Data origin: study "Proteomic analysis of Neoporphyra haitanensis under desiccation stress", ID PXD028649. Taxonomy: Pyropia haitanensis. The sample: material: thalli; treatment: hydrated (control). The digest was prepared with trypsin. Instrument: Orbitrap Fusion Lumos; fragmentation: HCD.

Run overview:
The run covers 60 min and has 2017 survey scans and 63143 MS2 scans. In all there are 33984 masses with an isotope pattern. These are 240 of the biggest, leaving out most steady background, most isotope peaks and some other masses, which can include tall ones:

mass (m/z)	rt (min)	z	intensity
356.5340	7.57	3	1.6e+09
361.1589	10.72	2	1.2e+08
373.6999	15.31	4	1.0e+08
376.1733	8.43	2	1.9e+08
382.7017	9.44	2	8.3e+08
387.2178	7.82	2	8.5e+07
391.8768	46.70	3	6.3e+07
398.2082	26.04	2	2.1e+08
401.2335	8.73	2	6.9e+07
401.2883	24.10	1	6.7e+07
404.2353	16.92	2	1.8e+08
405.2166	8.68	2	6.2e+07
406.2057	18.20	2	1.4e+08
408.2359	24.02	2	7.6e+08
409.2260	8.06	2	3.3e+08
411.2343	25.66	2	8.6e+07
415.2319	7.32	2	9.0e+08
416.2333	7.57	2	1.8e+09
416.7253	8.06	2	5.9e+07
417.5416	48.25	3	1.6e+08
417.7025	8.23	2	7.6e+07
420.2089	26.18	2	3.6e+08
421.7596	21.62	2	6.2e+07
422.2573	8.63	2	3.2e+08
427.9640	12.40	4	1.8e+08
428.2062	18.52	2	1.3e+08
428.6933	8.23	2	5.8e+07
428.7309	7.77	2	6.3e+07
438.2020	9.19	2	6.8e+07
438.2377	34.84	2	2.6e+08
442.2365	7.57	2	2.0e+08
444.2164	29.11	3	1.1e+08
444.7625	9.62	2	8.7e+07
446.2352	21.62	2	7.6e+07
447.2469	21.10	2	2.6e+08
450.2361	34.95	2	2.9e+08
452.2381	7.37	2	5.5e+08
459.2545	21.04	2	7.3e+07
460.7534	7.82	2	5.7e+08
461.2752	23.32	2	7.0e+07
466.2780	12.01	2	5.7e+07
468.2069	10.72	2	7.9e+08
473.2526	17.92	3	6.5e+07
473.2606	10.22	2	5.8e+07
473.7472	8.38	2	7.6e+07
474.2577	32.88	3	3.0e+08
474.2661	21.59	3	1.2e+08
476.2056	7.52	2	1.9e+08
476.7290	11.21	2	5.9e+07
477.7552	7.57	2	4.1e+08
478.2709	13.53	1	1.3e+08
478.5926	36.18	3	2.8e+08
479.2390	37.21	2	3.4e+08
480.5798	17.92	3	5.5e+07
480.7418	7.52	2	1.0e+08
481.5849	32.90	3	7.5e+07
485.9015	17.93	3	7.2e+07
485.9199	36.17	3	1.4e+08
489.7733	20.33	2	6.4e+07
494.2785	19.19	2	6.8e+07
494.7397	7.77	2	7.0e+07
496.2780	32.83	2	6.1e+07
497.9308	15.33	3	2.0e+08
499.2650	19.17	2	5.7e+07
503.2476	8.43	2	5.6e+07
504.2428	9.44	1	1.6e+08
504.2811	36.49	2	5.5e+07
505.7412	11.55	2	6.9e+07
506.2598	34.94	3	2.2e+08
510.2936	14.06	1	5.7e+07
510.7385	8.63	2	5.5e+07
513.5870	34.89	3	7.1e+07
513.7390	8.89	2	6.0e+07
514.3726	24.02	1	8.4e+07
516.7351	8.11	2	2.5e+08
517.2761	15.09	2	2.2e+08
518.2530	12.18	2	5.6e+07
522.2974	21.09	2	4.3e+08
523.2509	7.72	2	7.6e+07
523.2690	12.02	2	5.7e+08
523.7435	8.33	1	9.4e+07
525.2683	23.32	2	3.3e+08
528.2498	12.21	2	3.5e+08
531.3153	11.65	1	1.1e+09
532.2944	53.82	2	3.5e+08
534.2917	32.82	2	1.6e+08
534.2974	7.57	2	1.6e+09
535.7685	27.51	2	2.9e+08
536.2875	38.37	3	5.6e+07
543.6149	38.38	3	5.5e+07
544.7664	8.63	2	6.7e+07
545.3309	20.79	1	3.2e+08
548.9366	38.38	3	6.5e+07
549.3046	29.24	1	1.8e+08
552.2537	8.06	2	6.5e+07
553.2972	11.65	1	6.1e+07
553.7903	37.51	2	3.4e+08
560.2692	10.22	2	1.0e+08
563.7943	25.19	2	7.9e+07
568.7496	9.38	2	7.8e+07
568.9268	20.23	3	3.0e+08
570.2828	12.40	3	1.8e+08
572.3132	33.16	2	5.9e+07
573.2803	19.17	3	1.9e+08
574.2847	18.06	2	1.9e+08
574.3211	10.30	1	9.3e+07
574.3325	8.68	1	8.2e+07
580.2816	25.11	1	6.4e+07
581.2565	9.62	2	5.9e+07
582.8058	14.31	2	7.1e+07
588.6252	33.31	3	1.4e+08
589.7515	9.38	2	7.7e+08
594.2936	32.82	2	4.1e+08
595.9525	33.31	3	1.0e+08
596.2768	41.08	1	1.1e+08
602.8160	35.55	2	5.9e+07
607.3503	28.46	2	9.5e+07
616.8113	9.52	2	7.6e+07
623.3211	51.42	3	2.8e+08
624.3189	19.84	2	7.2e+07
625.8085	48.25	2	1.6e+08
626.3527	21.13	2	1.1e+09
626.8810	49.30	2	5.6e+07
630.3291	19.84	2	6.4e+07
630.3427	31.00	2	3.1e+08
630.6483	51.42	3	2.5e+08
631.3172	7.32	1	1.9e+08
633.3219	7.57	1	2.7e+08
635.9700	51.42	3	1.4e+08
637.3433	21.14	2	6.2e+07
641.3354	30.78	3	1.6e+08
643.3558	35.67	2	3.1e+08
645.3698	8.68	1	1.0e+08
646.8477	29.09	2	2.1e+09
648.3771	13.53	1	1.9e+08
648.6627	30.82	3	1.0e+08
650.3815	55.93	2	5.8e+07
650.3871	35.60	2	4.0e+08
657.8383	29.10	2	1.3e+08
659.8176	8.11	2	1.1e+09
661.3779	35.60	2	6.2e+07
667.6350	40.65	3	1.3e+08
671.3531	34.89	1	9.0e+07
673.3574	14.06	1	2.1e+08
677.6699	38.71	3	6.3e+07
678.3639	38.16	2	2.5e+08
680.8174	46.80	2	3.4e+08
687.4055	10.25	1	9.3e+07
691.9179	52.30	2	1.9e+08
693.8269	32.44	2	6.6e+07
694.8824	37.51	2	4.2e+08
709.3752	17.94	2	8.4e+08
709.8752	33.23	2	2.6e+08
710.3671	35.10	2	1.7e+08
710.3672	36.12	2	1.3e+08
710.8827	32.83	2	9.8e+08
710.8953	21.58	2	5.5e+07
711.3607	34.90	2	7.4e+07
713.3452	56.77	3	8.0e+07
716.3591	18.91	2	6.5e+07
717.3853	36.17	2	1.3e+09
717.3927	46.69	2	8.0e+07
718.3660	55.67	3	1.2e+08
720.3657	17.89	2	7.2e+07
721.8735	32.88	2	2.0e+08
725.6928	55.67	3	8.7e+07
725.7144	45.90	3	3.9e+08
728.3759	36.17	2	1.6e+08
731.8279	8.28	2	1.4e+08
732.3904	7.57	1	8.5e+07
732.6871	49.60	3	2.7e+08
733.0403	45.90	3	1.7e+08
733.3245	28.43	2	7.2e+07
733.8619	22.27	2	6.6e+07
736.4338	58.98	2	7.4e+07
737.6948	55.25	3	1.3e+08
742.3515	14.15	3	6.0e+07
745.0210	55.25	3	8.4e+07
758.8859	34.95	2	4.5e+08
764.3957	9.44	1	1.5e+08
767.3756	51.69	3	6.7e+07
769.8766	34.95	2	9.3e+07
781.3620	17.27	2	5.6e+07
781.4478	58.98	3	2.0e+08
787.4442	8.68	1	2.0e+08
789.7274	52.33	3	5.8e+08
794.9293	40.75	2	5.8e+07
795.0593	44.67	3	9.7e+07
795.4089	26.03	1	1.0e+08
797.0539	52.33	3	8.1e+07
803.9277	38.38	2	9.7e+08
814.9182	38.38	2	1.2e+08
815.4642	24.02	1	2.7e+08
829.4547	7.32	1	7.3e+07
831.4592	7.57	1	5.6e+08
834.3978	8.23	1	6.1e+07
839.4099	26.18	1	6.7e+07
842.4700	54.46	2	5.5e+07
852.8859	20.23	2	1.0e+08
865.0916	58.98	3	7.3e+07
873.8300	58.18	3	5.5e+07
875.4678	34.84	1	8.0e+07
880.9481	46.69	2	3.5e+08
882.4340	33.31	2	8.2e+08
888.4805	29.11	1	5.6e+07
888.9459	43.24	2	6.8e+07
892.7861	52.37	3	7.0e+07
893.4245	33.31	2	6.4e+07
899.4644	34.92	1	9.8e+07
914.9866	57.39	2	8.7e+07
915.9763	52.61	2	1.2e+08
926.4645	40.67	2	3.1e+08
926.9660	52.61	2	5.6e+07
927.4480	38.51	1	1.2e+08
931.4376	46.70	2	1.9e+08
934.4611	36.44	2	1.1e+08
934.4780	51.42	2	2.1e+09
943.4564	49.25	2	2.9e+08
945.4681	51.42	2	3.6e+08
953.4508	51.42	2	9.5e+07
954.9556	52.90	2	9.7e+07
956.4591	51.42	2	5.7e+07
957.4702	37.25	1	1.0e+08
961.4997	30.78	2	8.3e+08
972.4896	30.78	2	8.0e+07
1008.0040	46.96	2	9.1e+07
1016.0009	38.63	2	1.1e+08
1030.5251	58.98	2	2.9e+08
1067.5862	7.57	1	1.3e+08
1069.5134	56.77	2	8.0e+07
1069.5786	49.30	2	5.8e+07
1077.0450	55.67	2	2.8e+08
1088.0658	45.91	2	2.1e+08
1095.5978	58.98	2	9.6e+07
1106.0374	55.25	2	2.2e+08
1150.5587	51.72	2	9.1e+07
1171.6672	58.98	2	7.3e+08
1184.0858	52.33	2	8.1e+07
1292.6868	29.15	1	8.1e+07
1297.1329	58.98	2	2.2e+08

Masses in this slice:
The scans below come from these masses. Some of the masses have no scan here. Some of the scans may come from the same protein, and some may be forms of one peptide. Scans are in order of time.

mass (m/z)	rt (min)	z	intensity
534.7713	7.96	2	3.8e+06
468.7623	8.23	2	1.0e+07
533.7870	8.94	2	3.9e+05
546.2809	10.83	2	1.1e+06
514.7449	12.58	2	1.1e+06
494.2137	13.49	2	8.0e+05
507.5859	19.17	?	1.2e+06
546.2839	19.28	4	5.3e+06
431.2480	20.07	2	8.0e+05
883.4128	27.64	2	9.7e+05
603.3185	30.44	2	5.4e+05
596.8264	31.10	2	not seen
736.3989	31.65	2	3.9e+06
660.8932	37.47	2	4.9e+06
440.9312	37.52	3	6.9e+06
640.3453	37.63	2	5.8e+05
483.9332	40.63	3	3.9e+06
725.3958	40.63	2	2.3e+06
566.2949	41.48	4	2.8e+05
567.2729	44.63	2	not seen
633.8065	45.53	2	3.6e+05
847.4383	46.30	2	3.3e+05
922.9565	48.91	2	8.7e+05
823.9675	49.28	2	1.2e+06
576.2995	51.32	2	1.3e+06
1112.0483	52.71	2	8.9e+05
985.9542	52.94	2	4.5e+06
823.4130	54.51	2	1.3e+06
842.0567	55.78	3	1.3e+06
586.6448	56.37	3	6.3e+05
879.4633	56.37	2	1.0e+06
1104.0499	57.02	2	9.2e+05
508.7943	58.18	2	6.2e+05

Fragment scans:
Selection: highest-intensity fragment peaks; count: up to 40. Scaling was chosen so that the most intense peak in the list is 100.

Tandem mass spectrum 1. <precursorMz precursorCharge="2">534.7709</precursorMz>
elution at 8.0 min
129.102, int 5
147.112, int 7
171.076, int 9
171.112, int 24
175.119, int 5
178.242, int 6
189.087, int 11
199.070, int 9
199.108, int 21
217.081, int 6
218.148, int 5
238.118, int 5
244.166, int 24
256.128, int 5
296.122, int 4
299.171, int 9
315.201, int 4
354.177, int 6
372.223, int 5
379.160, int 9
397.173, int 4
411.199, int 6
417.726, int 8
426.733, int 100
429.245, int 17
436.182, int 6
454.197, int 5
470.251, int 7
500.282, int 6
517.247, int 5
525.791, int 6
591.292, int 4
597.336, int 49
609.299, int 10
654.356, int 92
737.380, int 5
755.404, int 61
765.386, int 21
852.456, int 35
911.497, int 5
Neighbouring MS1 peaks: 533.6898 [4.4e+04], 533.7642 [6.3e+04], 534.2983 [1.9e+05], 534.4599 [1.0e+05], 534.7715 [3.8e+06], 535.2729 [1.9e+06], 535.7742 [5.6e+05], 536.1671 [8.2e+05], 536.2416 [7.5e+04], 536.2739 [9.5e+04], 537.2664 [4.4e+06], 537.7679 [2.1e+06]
Shortlist:
* ESPTGPAGGAPK - high
From: Uncharacterized protein (I4F81_006292, A0ACC3C0W0, Pyropia yezoensis)
Labelled peaks: 147.112 y1; 244.166 y2; 315.201 y3; 372.223 y4; 429.245 y5; 500.282 y6; 597.336 y7; 299.171 y7^2+; 654.356 y8; 755.404 y9; 852.456 y10; 426.733 y10^2+; 470.251 y11^2+; 217.081 b2; 129.102 y1-H2O; 417.726 y10-H2O^2+; 199.070 b2-H2O; 296.122 b3-H2O; 397.173 b4-H2O; 454.197 b5-H2O; 189.087 a2; 171.112 int(PT-CO); 199.108 int(PT); 238.118 int(PTG-H2O); 256.128 int(PTG); 354.177 int(PAGGA)

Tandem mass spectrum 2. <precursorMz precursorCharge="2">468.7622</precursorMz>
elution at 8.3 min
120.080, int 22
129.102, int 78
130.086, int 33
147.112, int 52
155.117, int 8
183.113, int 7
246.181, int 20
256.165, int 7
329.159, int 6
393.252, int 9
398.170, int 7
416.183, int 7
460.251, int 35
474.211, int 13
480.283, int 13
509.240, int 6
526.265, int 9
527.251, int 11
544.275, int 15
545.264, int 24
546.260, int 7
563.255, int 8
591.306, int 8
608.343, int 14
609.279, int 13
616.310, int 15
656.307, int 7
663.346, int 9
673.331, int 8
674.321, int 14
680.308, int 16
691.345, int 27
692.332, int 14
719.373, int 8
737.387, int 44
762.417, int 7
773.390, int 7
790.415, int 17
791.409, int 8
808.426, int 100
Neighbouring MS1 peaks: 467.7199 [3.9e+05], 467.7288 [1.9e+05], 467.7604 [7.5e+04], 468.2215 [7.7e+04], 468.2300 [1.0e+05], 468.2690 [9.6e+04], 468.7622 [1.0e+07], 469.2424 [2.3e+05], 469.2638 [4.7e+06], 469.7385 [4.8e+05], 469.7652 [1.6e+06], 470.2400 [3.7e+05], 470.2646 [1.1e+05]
Shortlist:
* KAEQSFVK - high
From: Uncharacterized protein (I4F81_004361, A0ACC3BUR7, Pyropia yezoensis)
Labelled peaks: 147.112 y1; 246.181 y2; 393.252 y3; 480.283 y4; 608.343 y5; 737.387 y6; 808.426 y7; 544.275 b5; 691.345 b6; 790.415 b7; 129.102 y1-H2O; 130.086 y1-NH3; 719.373 y6-H2O; 183.113 b2-NH3; 526.265 b5-H2O; 527.251 b5-NH3; 673.331 b6-H2O; 674.321 b6-NH3; 773.390 b7-NH3; 663.346 a6; 762.417 a7; 460.251 prec-NH3^2+; 120.080 imm(F)

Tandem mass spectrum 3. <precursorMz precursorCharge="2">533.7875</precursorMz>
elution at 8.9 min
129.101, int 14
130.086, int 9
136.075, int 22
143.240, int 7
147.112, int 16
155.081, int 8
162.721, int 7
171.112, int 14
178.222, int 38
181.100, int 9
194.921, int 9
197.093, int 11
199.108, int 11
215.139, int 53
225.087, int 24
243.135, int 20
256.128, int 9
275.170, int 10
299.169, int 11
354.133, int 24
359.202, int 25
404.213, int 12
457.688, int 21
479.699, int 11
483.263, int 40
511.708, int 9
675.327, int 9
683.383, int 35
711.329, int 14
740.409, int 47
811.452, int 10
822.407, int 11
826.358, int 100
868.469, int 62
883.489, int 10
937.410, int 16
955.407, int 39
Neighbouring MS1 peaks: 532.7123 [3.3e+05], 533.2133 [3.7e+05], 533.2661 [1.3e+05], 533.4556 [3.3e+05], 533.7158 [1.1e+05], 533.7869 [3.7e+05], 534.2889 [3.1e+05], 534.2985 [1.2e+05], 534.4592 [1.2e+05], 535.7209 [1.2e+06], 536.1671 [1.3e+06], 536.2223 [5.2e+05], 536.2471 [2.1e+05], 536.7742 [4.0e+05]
Shortlist:
* TPGAGPVQPSR - high
From: Uncharacterized protein (I4F81_002391, A0ACC3BQK3, Pyropia yezoensis)
Labelled peaks: 359.202 y3; 683.383 y6; 740.409 y7; 811.452 y8; 868.469 y9; 483.263 y10^2+; 199.108 b2; 256.128 b3; 181.100 b2-H2O; 171.112 a2

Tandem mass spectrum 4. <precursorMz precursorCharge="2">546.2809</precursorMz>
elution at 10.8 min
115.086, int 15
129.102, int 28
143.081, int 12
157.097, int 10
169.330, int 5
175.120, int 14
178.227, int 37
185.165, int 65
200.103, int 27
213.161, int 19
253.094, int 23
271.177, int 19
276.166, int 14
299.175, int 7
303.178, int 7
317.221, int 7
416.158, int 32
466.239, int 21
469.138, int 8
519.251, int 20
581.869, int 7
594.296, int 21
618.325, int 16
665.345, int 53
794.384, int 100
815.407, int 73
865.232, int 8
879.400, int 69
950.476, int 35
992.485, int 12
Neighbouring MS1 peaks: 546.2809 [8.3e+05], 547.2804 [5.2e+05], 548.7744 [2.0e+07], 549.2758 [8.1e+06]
Shortlist:
* VLGGM[Oxidation]VNETR - high
From: Uncharacterized protein (I4F81_001442, A0ACC3BLP7, Pyropia yezoensis)
Labelled peaks: 175.120 y1; 276.166 y2; 519.251 y4; 618.325 y5; 879.400 y8; 992.485 y9; 213.161 b2; 815.407 y8-CH4SO; 185.165 a2

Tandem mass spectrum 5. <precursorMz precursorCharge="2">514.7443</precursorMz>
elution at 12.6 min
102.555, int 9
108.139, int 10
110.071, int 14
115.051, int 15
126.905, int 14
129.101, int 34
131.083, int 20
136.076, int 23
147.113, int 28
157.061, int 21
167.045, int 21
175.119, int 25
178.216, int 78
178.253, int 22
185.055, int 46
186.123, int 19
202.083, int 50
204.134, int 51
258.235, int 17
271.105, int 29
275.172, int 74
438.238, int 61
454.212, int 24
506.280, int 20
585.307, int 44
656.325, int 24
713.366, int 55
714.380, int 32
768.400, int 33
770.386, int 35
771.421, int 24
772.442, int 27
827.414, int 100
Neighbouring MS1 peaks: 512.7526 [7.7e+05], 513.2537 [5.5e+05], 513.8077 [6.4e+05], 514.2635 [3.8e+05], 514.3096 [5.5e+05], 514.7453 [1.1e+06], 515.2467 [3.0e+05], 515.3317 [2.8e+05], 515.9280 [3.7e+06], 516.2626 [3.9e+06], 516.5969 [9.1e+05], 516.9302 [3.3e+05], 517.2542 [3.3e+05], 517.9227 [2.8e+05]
Shortlist:
* SNGGGAFYAGK - high
From: Uncharacterized protein (I4F81_004361, A0ACC3BUR7, Pyropia yezoensis)
Labelled peaks: 147.113 y1; 204.134 y2; 275.172 y3; 438.238 y4; 585.307 y5; 713.366 y7; 770.386 y8; 827.414 y9; 202.083 b2; 186.123 y2-H2O; 185.055 b2-NH3; 115.051 int(GG); 136.076 imm(Y)

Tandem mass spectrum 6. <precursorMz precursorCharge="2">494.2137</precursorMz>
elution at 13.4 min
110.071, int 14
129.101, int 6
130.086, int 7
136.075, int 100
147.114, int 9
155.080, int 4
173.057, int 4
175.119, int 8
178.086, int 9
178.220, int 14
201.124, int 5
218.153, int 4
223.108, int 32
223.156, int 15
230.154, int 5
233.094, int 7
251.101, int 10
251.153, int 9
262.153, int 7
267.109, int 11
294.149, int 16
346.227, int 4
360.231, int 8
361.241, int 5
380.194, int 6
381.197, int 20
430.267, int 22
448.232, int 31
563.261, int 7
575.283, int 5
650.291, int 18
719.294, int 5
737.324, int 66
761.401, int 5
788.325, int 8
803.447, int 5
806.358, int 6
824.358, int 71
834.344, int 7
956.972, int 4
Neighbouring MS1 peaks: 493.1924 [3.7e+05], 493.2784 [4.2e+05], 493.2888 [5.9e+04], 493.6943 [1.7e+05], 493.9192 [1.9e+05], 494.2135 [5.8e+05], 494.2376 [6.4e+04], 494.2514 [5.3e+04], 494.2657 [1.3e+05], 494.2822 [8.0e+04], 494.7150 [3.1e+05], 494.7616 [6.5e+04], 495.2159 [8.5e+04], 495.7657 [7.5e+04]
Shortlist:
* YSSSDWSR - high
From: Uncharacterized protein (I4F81_001442, A0ACC3BLP7, Pyropia yezoensis)
Labelled peaks: 175.119 y1; 262.153 y2; 448.232 y3; 563.261 y4; 650.291 y5; 737.324 y6; 824.358 y7; 251.101 b2; 806.358 y7-H2O; 233.094 b2-H2O; 223.108 a2; 136.075 imm(Y)

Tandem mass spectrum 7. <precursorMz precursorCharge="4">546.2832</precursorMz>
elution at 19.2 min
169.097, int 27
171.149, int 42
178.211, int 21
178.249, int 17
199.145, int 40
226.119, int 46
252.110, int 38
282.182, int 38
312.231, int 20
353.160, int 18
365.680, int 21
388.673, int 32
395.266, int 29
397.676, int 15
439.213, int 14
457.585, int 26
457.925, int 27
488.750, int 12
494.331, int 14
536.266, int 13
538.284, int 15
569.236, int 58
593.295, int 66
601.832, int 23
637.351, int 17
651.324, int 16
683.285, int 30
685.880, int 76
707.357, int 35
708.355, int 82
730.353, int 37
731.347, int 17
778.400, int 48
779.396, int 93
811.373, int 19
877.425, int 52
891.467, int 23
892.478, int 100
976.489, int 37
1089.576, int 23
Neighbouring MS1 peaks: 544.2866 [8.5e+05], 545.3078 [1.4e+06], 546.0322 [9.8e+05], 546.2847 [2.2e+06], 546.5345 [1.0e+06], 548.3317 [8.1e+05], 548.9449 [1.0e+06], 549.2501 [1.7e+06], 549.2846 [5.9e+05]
Shortlist:
* HNTTDDKPALLVFHGGSGSTK - fairly high
From: Uncharacterized protein (I4F81_004361, A0ACC3BUR7, Pyropia yezoensis)
Labelled peaks: 536.266 y6; 593.295 y7; 730.353 y8; 365.680 y8^2+; 877.425 y9; 439.213 y9^2+; 976.489 y10; 488.750 y10^2+; 1089.576 y11; 601.832 y12^2+; 637.351 y13^2+; 685.880 y14^2+; 457.585 y14^3+; 252.110 b2; 353.160 b3; 569.236 b5; 397.676 b7-H2O^2+; 282.182 int(PAL); 395.266 int(PALL)

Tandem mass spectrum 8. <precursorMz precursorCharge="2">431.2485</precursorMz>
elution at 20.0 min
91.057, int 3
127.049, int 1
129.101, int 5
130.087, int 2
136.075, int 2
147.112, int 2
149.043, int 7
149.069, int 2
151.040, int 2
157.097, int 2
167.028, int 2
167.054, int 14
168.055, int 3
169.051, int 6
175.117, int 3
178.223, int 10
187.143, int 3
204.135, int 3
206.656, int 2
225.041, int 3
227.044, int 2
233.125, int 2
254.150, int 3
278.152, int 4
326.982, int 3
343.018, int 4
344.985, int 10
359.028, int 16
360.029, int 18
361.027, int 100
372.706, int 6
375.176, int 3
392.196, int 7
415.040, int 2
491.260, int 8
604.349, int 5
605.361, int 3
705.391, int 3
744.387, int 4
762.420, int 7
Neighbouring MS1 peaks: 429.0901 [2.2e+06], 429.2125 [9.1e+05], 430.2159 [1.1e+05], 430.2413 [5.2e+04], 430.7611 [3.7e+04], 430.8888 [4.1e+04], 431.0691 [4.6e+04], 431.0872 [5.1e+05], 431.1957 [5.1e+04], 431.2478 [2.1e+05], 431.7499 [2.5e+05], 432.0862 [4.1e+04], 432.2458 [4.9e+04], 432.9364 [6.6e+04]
Shortlist:
* VGTLVNMK - high
From: Uncharacterized protein (I4F81_012192, A0ACC3CI81, Pyropia yezoensis)
Labelled peaks: 147.112 y1; 278.152 y2; 392.196 y3; 491.260 y4; 604.349 y5; 705.391 y6; 762.420 y7; 157.097 b2; 130.087 y1-NH3; 375.176 y3-NH3; 372.706 y7-H2O^2+; 129.101 a2

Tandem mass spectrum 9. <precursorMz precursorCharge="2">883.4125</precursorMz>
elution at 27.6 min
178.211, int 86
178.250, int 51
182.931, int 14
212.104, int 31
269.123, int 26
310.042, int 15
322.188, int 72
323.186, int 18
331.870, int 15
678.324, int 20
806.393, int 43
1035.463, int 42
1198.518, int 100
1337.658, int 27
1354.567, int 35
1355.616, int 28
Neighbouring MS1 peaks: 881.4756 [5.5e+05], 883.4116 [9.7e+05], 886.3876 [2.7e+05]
Shortlist:
* LSPNGVYNDQGSPDFR - fairly high
From: Uncharacterized protein (I4F81_004791, A0ACC3BW13, Pyropia yezoensis)
Labelled peaks: 322.188 y2; 678.324 y6; 806.393 y7; 1035.463 y9; 1198.518 y10; 212.104 int(PN)

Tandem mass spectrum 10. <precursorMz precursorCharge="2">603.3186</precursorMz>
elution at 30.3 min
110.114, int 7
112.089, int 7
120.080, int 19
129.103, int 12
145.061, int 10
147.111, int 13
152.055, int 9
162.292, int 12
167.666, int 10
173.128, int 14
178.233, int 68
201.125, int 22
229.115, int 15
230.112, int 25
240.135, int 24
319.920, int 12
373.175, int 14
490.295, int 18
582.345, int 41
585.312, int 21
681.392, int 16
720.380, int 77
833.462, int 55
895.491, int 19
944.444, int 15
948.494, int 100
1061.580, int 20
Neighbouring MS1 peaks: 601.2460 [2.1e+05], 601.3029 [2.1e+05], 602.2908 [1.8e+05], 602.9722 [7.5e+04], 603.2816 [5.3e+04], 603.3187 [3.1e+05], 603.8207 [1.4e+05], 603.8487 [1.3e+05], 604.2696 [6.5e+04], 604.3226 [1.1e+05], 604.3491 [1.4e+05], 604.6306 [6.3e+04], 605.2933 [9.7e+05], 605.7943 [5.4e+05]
Shortlist:
* GSLDLTEETIK - high
From: Uncharacterized protein (I4F81_004988, A0ACC3BWJ5, Pyropia yezoensis)
Labelled peaks: 147.111 y1; 490.295 y4; 720.380 y6; 833.462 y7; 948.494 y8; 1061.580 y9; 145.061 b2; 373.175 b4; 129.103 y1-H2O; 240.135 b3-H2O; 173.128 int(SL-CO); 201.125 int(SL)

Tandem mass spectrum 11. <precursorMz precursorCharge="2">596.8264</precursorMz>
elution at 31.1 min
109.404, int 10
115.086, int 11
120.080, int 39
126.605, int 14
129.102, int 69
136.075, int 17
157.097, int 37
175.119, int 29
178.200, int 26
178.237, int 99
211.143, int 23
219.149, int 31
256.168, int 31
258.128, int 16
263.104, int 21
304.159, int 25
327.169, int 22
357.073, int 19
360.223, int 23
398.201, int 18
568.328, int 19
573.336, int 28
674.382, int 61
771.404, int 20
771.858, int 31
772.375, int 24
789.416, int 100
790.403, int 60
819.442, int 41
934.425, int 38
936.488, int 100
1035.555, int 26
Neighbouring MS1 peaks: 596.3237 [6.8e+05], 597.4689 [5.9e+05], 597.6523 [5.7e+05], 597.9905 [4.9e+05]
Shortlist:
* GVVFDTGGVNVK selected as M+1 - high
From: Uncharacterized protein (I4F81_002146, A0ACC3BP15, Pyropia yezoensis)
Labelled peaks: 360.223 y3; 573.336 y6; 674.382 y7; 789.416 y8; 936.488 y9; 1035.555 y10; 157.097 b2; 256.168 b3; 771.404 y8-H2O; 772.375 y8-NH3; 129.102 a2; 263.104 int(FD); 120.080 imm(F)

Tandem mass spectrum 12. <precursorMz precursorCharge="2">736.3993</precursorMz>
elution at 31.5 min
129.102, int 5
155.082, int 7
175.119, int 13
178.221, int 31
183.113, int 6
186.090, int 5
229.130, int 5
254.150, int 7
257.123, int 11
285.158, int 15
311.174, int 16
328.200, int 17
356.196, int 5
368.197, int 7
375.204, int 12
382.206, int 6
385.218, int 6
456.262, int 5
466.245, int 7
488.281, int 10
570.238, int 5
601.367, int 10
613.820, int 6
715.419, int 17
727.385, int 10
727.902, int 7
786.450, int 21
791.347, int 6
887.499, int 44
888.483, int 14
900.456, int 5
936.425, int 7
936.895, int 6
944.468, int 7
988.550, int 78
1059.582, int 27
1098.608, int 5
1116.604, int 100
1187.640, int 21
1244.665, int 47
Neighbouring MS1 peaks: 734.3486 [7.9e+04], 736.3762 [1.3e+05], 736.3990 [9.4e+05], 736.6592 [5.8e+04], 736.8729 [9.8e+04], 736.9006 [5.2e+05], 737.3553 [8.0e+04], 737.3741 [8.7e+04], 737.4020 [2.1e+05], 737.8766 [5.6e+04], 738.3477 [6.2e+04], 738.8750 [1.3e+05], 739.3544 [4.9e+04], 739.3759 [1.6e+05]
Shortlist:
* AGVGAGATTANLLAER - high
From: Uncharacterized protein (I4F81_001442, A0ACC3BLP7, Pyropia yezoensis)
Labelled peaks: 175.119 y1; 375.204 y3; 488.281 y4; 601.367 y5; 715.419 y6; 786.450 y7; 887.499 y8; 988.550 y9; 1059.582 y10; 1116.604 y11; 1187.640 y12; 1244.665 y13; 285.158 b4; 356.196 b5; 1098.608 y11-H2O; 613.820 y13-H2O^2+; 466.245 b7-H2O; 328.200 a5; 727.385 prec-H2O^2+

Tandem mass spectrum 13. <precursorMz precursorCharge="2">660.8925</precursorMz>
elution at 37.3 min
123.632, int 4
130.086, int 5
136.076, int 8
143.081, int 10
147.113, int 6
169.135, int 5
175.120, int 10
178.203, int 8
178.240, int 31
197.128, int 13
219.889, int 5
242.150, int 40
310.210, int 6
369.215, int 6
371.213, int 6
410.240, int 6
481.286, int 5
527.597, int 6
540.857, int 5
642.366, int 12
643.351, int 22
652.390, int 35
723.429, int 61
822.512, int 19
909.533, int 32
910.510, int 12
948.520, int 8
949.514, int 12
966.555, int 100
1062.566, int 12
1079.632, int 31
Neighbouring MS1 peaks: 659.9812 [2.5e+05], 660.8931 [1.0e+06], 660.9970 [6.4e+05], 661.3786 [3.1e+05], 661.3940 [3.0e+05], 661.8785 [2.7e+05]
Shortlist:
* AAVLGSVAGALHVR - high
From: Uncharacterized protein (I4F81_004361, A0ACC3BUR7, Pyropia yezoensis)
Labelled peaks: 175.120 y1; 652.390 y6; 723.429 y7; 909.533 y9; 966.555 y10; 1079.632 y11; 143.081 b2; 242.150 b3; 949.514 y10-NH3; 481.286 b6-H2O

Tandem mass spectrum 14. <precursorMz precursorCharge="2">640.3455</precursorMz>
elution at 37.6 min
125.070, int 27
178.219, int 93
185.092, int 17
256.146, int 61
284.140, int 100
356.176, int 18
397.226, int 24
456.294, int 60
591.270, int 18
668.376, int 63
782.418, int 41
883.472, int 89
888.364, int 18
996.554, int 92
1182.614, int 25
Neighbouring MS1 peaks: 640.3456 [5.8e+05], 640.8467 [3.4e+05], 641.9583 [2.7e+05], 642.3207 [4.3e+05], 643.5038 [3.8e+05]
Shortlist:
* PWITNPDLPAR - high
From: Uncharacterized protein (I4F81_004791, A0ACC3BW13, Pyropia yezoensis)
Labelled peaks: 456.294 y4; 668.376 y6; 782.418 y7; 883.472 y8; 996.554 y9; 284.140 b2; 397.226 b3; 256.146 a2

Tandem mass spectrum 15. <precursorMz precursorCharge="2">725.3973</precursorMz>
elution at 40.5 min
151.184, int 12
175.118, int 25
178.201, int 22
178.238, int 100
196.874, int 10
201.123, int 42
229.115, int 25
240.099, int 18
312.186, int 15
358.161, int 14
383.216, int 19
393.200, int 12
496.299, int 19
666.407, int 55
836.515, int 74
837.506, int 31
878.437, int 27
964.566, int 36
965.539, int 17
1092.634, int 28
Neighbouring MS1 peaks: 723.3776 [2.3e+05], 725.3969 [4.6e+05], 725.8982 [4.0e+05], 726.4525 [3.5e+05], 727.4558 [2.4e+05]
Shortlist:
* DIEQQGLAVLAHR - high
From: Uncharacterized protein (I4F81_001442, A0ACC3BLP7, Pyropia yezoensis)
Labelled peaks: 175.118 y1; 383.216 y3; 496.299 y4; 666.407 y6; 836.515 y8; 964.566 y9; 1092.634 y10; 229.115 b2; 358.161 b3; 201.123 a2

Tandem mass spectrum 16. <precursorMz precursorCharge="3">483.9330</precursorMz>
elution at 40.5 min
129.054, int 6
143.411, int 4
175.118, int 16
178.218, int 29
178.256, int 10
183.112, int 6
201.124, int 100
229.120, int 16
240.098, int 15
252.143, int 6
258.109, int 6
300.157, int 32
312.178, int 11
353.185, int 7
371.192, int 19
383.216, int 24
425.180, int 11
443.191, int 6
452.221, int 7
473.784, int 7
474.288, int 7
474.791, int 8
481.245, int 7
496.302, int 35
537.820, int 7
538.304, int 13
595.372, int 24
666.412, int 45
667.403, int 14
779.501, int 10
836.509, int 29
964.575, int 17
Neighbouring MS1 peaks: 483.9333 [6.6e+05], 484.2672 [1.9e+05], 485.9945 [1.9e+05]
Same neutral mass as scan 15, in a different charge state and at about the same time. Shared peaks include that scan's b2, y1, y3, y4, y6, y8 and y9.
Shortlist:
* DIEQQGLAVLAHR - high
From: Uncharacterized protein (I4F81_001442, A0ACC3BLP7, Pyropia yezoensis)
Labelled peaks: 175.118 y1; 312.178 y2; 383.216 y3; 496.302 y4; 595.372 y5; 666.412 y6; 779.501 y7; 836.509 y8; 964.575 y9; 229.120 b2; 538.304 y10-NH3^2+; 201.124 a2; 240.098 int(EQ-H2O); 258.109 int(EQ); 353.185 int(IEQ-H2O); 371.192 int(IEQ); 443.191 int(EQQG)

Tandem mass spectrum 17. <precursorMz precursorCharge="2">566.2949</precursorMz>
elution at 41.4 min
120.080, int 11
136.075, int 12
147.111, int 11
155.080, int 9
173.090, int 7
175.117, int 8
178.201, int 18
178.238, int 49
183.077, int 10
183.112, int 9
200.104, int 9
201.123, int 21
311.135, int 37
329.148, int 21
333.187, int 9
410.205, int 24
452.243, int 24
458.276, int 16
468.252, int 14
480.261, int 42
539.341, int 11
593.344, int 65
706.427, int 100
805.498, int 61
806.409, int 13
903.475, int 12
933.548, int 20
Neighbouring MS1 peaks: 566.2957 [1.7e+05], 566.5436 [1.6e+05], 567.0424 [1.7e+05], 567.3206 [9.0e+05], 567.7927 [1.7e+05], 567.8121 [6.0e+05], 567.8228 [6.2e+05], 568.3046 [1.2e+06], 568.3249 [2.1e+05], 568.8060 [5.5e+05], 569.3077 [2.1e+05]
Shortlist: no confident match

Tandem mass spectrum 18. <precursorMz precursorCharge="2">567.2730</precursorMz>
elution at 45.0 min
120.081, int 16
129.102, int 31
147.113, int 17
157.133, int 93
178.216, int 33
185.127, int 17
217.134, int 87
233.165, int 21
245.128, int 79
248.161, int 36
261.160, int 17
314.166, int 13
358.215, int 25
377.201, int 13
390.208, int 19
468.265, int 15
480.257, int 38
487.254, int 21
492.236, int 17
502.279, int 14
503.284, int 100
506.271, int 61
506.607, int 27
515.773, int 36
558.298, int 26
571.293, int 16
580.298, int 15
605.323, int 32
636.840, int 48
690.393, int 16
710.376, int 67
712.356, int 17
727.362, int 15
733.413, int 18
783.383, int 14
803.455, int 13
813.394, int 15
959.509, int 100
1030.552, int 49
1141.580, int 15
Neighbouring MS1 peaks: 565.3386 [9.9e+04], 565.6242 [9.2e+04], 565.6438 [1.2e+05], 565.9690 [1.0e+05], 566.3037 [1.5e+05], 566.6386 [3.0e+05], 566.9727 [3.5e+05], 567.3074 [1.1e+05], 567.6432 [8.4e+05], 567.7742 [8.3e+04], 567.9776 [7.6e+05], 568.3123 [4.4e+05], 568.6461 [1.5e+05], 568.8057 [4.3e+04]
Shortlist: no reliable match

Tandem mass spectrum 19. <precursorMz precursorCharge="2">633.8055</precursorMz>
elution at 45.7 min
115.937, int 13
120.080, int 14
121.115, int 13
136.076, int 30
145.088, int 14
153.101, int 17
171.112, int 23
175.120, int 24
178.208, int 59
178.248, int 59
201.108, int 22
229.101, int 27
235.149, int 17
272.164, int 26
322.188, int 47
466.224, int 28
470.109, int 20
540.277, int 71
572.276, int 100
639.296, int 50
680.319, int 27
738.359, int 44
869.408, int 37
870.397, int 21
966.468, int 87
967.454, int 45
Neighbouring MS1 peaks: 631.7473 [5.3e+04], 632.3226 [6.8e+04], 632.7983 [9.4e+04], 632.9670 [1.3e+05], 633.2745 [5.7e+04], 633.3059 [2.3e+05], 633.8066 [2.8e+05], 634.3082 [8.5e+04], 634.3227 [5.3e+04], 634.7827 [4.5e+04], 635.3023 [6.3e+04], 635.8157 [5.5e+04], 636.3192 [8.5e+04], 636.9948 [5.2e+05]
Shortlist:
* LGEPMVMADFR selected as M+1 - high
From: Uncharacterized protein (I4F81_004791, A0ACC3BW13, Pyropia yezoensis)
Labelled peaks: 175.120 y1; 322.188 y2; 639.296 y5; 738.359 y6; 869.408 y7; 966.468 y8; 171.112 b2; 153.101 b2-H2O; 272.164 a3; 120.080 imm(F)

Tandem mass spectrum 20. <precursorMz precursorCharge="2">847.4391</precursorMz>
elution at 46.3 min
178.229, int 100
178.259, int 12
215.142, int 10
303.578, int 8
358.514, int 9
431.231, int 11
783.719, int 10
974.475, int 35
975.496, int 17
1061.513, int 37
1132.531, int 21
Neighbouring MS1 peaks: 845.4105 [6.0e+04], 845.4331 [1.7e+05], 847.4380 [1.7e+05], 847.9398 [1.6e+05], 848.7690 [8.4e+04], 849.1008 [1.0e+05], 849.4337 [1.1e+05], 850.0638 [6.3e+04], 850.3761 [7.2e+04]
Shortlist:
* ITLSFASPASDLDGTAK - fairly high
From: Uncharacterized protein (I4F81_006292, A0ACC3C0W0, Pyropia yezoensis)
Labelled peaks: 974.475 y10; 1061.513 y11; 1132.531 y12; 215.142 b2; 975.496 b10

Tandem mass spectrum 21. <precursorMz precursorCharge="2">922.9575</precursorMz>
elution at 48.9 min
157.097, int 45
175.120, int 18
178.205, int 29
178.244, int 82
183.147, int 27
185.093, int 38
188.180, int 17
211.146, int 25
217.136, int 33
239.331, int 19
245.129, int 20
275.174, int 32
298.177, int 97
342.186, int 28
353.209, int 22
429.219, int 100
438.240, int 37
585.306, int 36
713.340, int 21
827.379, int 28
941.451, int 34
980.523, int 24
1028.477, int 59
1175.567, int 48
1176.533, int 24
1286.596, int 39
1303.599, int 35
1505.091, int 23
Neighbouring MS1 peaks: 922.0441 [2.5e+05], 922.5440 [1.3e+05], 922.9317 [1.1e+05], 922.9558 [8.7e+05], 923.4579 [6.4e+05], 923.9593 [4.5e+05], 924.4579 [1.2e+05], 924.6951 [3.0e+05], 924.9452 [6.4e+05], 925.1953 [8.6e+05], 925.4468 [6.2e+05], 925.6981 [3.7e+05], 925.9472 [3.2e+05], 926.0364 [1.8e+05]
Compared with scan 5, the neutral mass is about 816.43 Da heavier. Shared peaks include that scan's y3, y4 and y5.
Shortlist:
* SPIMIQFSNGGGAFYAGK - high
From: Uncharacterized protein (I4F81_004361, A0ACC3BUR7, Pyropia yezoensis)
Labelled peaks: 275.174 y3; 438.240 y4; 585.306 y5; 941.451 y10; 1028.477 y11; 1175.567 y12; 1303.599 y13; 185.093 b2; 298.177 b3; 429.219 b4; 1286.596 y13-NH3; 157.097 a2; 211.146 int(PI); 342.186 int(PIM)

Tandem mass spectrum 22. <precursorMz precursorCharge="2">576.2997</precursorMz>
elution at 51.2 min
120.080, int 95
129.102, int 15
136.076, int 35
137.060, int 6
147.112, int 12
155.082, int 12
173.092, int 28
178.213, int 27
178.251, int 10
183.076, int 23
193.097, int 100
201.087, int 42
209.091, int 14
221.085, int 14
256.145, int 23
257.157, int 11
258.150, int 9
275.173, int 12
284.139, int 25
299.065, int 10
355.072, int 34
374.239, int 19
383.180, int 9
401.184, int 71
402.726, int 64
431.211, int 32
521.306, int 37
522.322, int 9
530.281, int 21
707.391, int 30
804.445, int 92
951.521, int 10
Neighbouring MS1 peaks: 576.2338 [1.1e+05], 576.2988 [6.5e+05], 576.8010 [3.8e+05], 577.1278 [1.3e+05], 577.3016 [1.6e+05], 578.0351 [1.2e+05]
Shortlist:
* EAFPWFVKQ - high
From: Uncharacterized protein (I4F81_004791, A0ACC3BW13, Pyropia yezoensis)
Labelled peaks: 275.173 y2; 374.239 y3; 521.306 y4; 707.391 y5; 804.445 y6; 402.726 y6^2+; 951.521 y7; 201.087 b2; 258.150 y2-NH3; 183.076 b2-H2O; 173.092 a2; 256.145 int(PW-CO); 284.139 int(PW); 431.211 int(FPW); 530.281 int(PWFV); 120.080 imm(F)

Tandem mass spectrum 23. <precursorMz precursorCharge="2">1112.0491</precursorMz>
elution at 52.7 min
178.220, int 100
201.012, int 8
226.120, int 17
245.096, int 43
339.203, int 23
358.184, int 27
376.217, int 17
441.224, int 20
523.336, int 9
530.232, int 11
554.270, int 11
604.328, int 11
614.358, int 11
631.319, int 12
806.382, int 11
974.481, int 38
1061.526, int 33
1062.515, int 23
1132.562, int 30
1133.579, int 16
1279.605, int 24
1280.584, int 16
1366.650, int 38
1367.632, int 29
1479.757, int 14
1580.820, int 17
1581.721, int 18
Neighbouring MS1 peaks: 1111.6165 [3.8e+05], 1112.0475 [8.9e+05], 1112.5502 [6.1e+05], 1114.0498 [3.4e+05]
Shortlist:
* DVAPM[Oxidation]ITLSFASPASDLDGTAK - fairly high
From: Uncharacterized protein (I4F81_006292, A0ACC3C0W0, Pyropia yezoensis)
Labelled peaks: 376.217 y4; 604.328 y6; 806.382 y8; 974.481 y10; 1061.526 y11; 1132.562 y12; 1279.605 y13; 1366.650 y14; 1479.757 y15; 530.232 b5; 631.319 y13-H2O^2+

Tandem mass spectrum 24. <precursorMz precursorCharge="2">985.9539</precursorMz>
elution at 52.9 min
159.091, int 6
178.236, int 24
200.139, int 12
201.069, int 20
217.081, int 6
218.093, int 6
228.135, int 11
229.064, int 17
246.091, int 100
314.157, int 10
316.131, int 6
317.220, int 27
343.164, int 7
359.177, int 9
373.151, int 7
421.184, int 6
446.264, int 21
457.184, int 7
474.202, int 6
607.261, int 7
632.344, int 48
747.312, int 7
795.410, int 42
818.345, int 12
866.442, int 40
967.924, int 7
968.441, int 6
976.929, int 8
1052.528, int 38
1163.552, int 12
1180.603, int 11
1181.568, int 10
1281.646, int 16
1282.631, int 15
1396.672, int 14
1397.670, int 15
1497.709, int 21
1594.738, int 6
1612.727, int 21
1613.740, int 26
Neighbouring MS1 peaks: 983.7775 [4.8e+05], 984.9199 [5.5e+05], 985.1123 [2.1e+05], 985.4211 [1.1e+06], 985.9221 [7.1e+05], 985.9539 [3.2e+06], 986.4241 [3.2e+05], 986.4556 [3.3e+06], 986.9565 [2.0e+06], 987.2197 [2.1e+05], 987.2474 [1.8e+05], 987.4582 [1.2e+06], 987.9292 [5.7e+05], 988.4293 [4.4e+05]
Shortlist:
* MNIDTDTQWAYWEGIK - high
From: Uncharacterized protein (I4F81_004361, A0ACC3BUR7, Pyropia yezoensis)
Labelled peaks: 317.220 y3; 446.264 y4; 632.344 y5; 795.410 y6; 866.442 y7; 1052.528 y8; 1180.603 y9; 1281.646 y10; 1396.672 y11; 1497.709 y12; 1612.727 y13; 246.091 b2; 359.177 b3; 474.202 b4; 1163.552 y9-NH3; 1594.738 y13-H2O; 229.064 b2-NH3; 457.184 b4-NH3; 218.093 a2; 200.139 int(NI-CO); 217.081 int(DT); 228.135 int(NI); 316.131 int(WE); 343.164 int(NID); 373.151 int(WEG); 159.091 imm(W); 1397.670 y11 iso1; 1613.740 y13 iso1

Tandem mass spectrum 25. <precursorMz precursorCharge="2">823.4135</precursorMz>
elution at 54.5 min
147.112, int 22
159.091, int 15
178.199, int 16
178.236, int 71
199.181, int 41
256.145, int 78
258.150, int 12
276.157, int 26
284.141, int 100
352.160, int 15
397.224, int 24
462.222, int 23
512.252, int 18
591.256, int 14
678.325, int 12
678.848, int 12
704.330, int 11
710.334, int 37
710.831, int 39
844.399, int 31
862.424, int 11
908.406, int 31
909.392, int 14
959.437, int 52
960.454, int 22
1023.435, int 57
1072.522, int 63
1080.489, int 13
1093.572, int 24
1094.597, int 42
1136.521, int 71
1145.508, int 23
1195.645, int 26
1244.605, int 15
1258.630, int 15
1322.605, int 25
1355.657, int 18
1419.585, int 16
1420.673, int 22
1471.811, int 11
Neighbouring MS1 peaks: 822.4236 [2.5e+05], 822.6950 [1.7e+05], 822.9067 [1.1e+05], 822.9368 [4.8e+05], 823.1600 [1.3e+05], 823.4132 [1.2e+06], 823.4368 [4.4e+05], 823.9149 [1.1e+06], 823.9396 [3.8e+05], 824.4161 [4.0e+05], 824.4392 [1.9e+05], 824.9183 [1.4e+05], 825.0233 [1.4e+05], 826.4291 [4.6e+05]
Shortlist:
* LLPWLDGM[Oxidation]LEADEK - high
From: Uncharacterized protein (I4F81_004361, A0ACC3BUR7, Pyropia yezoensis)
Labelled peaks: 147.112 y1; 276.157 y2; 462.222 y4; 591.256 y5; 908.406 y8; 1023.435 y9; 1136.521 y10; 1322.605 y11; 710.334 y12^2+; 258.150 y2-H2O; 959.437 y9-CH4SO; 1072.522 y10-CH4SO; 1355.657 y12-CH4SO; 199.181 a2; 397.224 int(LPW); 512.252 int(PWLD); 159.091 imm(W); 710.831 y12^2+ iso1

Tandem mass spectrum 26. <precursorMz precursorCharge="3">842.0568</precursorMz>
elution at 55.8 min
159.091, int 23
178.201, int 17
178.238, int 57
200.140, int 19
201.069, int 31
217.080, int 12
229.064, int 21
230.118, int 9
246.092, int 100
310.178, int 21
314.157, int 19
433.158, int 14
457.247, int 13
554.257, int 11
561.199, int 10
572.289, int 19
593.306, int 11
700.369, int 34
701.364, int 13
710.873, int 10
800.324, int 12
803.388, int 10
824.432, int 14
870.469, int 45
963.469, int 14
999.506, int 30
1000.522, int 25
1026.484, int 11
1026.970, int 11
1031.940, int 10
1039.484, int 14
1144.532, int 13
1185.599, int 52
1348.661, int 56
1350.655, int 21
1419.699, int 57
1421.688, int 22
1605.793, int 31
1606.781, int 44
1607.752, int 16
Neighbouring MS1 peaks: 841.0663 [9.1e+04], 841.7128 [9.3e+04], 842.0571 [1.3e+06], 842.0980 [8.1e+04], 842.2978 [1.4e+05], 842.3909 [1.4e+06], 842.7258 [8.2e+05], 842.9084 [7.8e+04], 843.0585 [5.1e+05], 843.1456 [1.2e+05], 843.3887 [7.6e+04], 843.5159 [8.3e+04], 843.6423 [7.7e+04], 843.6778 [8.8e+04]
Relative to scan 24, the neutral mass is about 553.26 Da heavier. Recurring here: scan 24's b2. Shifted by that mass: that scan's y3 to 870.469 (y7 here), y5 to 1185.599 (y9 here), y6 to 1348.661 (y10 here), y7 to 1419.699 (y11 here), y8 to 1605.793 (y12 here).
Shortlist:
* MNIDTDTQWAYWEGIKDFYK - high
From: Uncharacterized protein (I4F81_004361, A0ACC3BUR7, Pyropia yezoensis)
Labelled peaks: 310.178 y2; 457.247 y3; 700.369 y5; 870.469 y7; 1185.599 y9; 593.306 y9^2+; 1348.661 y10; 1419.699 y11; 1605.793 y12; 803.388 y12^2+; 246.092 b2; 554.257 y4-H2O; 229.064 b2-NH3; 433.158 int(DTDT); 159.091 imm(W)

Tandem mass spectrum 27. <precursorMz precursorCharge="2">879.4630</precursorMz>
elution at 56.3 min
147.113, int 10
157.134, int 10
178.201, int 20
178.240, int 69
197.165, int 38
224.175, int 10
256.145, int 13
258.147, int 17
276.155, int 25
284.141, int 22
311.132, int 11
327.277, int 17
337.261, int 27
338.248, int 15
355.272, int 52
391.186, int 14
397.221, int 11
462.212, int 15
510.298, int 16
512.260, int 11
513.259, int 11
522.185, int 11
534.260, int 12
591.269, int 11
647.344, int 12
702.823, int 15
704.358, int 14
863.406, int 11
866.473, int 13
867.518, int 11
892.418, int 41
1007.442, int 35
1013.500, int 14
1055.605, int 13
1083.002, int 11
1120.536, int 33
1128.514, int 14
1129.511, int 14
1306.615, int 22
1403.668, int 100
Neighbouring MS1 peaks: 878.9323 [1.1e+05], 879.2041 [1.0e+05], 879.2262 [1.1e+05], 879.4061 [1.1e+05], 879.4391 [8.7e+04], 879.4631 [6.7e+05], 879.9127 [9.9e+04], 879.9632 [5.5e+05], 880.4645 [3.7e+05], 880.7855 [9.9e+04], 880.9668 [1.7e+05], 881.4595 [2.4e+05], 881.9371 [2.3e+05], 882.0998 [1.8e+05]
Relative to scan 25, this peptide measures about 112.10 Da heavier. Recurring here: scan 25's y1, y2, y4 and y5.
Shortlist:
* KLLPWLDGMLEADEK - high
From: Uncharacterized protein (I4F81_004361, A0ACC3BUR7, Pyropia yezoensis)
Labelled peaks: 147.113 y1; 276.155 y2; 391.186 y3; 462.212 y4; 591.269 y5; 704.358 y6; 892.418 y8; 1007.442 y9; 1120.536 y10; 1306.615 y11; 1403.668 y12; 355.272 b3; 258.147 y2-H2O; 224.175 b2-H2O; 337.261 b3-H2O; 338.248 b3-NH3; 327.277 a3; 256.145 int(PW-CO); 284.141 int(PW)

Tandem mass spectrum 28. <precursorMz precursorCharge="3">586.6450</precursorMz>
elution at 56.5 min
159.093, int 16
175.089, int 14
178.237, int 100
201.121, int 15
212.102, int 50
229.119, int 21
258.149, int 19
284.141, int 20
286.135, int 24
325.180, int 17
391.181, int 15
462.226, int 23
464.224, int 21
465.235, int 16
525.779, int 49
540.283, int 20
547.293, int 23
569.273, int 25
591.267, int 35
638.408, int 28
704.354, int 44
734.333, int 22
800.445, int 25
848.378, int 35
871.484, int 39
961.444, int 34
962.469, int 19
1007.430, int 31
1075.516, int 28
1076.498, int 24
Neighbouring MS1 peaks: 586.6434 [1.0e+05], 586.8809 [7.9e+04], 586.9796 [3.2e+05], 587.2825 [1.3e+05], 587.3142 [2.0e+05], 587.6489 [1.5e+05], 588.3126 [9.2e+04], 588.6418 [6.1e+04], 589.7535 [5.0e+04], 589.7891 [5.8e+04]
The same neutral mass as scan 27, at another charge and at about the same time. Shared peaks include scan 27's y3, y5, y6 and y9.
Shortlist:
* KLLPWLDGMLEADEK - fairly high
From: Uncharacterized protein (I4F81_004361, A0ACC3BUR7, Pyropia yezoensis)
Labelled peaks: 391.181 y3; 462.226 y4; 591.267 y5; 704.354 y6; 1007.430 y9; 638.408 b5; 258.149 y2-H2O; 569.273 int(PWLDG); 159.093 imm(W)

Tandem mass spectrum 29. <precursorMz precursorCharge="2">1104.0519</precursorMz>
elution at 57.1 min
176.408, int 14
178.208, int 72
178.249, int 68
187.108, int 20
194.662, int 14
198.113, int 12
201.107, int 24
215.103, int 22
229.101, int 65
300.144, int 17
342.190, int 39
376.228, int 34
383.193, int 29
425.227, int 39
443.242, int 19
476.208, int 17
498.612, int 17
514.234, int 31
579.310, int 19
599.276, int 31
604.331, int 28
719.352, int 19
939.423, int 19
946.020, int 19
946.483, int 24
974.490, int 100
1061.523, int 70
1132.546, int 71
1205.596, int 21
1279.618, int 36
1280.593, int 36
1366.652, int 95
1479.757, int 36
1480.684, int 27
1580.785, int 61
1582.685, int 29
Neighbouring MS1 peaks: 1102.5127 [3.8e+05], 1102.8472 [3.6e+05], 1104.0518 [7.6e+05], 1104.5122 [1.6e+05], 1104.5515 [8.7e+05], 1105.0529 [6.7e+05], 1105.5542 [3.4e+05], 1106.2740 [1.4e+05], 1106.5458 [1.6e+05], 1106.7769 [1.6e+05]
Against scan 23, this peptide measures about 15.99 Da lighter. The peaks in common include that scan's y6, y10, y11, y12, y13 and y14. Moved by the same mass: that scan's b5 to 514.234.
Shortlist:
* DVAPMITLSFASPASDLDGTAK - high
From: Uncharacterized protein (I4F81_006292, A0ACC3C0W0, Pyropia yezoensis)
Labelled peaks: 604.331 y6; 974.490 y10; 1061.523 y11; 1132.546 y12; 1279.618 y13; 1366.652 y14; 1580.785 y16; 215.103 b2; 383.193 b4; 514.234 b5; 187.108 a2; 201.107 int(PM-CO); 229.101 int(PM)

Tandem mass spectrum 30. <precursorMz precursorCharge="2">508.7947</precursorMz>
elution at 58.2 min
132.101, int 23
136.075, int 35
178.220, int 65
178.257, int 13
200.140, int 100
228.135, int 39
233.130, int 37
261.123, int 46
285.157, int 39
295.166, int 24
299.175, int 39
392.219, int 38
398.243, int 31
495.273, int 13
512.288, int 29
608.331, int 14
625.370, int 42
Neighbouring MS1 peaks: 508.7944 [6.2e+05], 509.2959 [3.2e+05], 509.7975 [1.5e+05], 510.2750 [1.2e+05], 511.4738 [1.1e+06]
Shortlist:
* NIAVNLPYL - high
From: Large ribosomal subunit protein bL35c (rpl35, M9PQX8, Pyropia haitanensis)
Labelled peaks: 132.101 y1; 295.166 y2; 392.219 y3; 228.135 b2; 299.175 b3; 398.243 b4; 512.288 b5; 625.370 b6; 608.331 b6-NH3; 200.140 a2; 233.130 int(PY-CO); 261.123 int(PY); 285.157 int(AVN); 136.075 imm(Y)

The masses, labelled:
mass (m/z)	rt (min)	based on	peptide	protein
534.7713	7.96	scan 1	ESPTGPAGGAPK	Uncharacterized protein (A0ACC3C0W0)
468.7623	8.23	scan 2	KAEQSFVK	Uncharacterized protein (A0ACC3BUR7)
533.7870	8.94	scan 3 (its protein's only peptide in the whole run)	TPGAGPVQPSR	Uncharacterized protein (A0ACC3BQK3) (rests on one peptide)
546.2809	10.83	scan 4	VLGGM[Oxidation]VNETR	Uncharacterized protein (A0ACC3BLP7)
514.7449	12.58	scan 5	SNGGGAFYAGK	Uncharacterized protein (A0ACC3BUR7)
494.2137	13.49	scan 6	YSSSDWSR	Uncharacterized protein (A0ACC3BLP7)
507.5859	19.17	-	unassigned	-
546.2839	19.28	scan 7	HNTTDDKPALLVFHGGSGSTK	Uncharacterized protein (A0ACC3BUR7)
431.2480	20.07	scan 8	VGTLVNMK	Uncharacterized protein (A0ACC3CI81)
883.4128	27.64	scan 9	LSPNGVYNDQGSPDFR	Uncharacterized protein (A0ACC3BW13)
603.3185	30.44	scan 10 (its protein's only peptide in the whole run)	GSLDLTEETIK	Uncharacterized protein (A0ACC3BWJ5) (rests on one peptide)
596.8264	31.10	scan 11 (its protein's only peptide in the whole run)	GVVFDTGGVNVK selected as M+1	Uncharacterized protein (A0ACC3BP15) (rests on one peptide)
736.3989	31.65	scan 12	AGVGAGATTANLLAER	Uncharacterized protein (A0ACC3BLP7)
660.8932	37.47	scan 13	AAVLGSVAGALHVR	Uncharacterized protein (A0ACC3BUR7)
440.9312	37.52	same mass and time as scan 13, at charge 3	AAVLGSVAGALHVR	Uncharacterized protein (A0ACC3BUR7)
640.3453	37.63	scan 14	PWITNPDLPAR	Uncharacterized protein (A0ACC3BW13)
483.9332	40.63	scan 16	DIEQQGLAVLAHR	Uncharacterized protein (A0ACC3BLP7)
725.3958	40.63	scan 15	DIEQQGLAVLAHR	Uncharacterized protein (A0ACC3BLP7)
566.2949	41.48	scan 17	unassigned	-
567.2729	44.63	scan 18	unassigned	-
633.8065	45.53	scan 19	LGEPMVMADFR selected as M+1	Uncharacterized protein (A0ACC3BW13)
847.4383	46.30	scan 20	ITLSFASPASDLDGTAK	Uncharacterized protein (A0ACC3C0W0)
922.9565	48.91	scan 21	SPIMIQFSNGGGAFYAGK	Uncharacterized protein (A0ACC3BUR7)
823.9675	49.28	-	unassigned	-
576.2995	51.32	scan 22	EAFPWFVKQ	Uncharacterized protein (A0ACC3BW13)
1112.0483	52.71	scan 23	DVAPM[Oxidation]ITLSFASPASDLDGTAK	Uncharacterized protein (A0ACC3C0W0)
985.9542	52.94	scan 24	MNIDTDTQWAYWEGIK	Uncharacterized protein (A0ACC3BUR7)
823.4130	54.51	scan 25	LLPWLDGM[Oxidation]LEADEK	Uncharacterized protein (A0ACC3BUR7)
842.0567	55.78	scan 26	MNIDTDTQWAYWEGIKDFYK	Uncharacterized protein (A0ACC3BUR7)
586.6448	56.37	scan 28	KLLPWLDGMLEADEK	Uncharacterized protein (A0ACC3BUR7)
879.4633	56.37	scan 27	KLLPWLDGMLEADEK	Uncharacterized protein (A0ACC3BUR7)
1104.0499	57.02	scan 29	DVAPMITLSFASPASDLDGTAK	Uncharacterized protein (A0ACC3C0W0)
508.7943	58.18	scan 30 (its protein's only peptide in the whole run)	NIAVNLPYL	rpl35 (rests on one peptide)

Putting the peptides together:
- Scans 1, 20, 23 and 29: 3 peptides of Uncharacterized protein (I4F81_006292, A0ACC3C0W0, Pyropia yezoensis). These scans cover residues 62-83 and 128-139 of its 327 residues.
- Scans 2, 5, 7, 13, 21, 24, 25, 26, 27 and 28: 9 peptides of Uncharacterized protein (I4F81_004361, A0ACC3BUR7, Pyropia yezoensis). These scans cover residues 54-71, 80-93, 113-127, 251-271, 285-304 and 336-343 of its 358 residues.
- Scans 4, 6, 12, 15 and 16: 4 peptides of Uncharacterized protein (I4F81_001442, A0ACC3BLP7, Pyropia yezoensis). These scans cover residues 309-316, 392-401, 489-504 and 604-616 of its 643 residues.
- Scans 9, 14, 19 and 22: 4 peptides of Uncharacterized protein (I4F81_004791, A0ACC3BW13, Pyropia yezoensis). These scans cover residues 232-256, 278-288 and 323-333 of its 368 residues.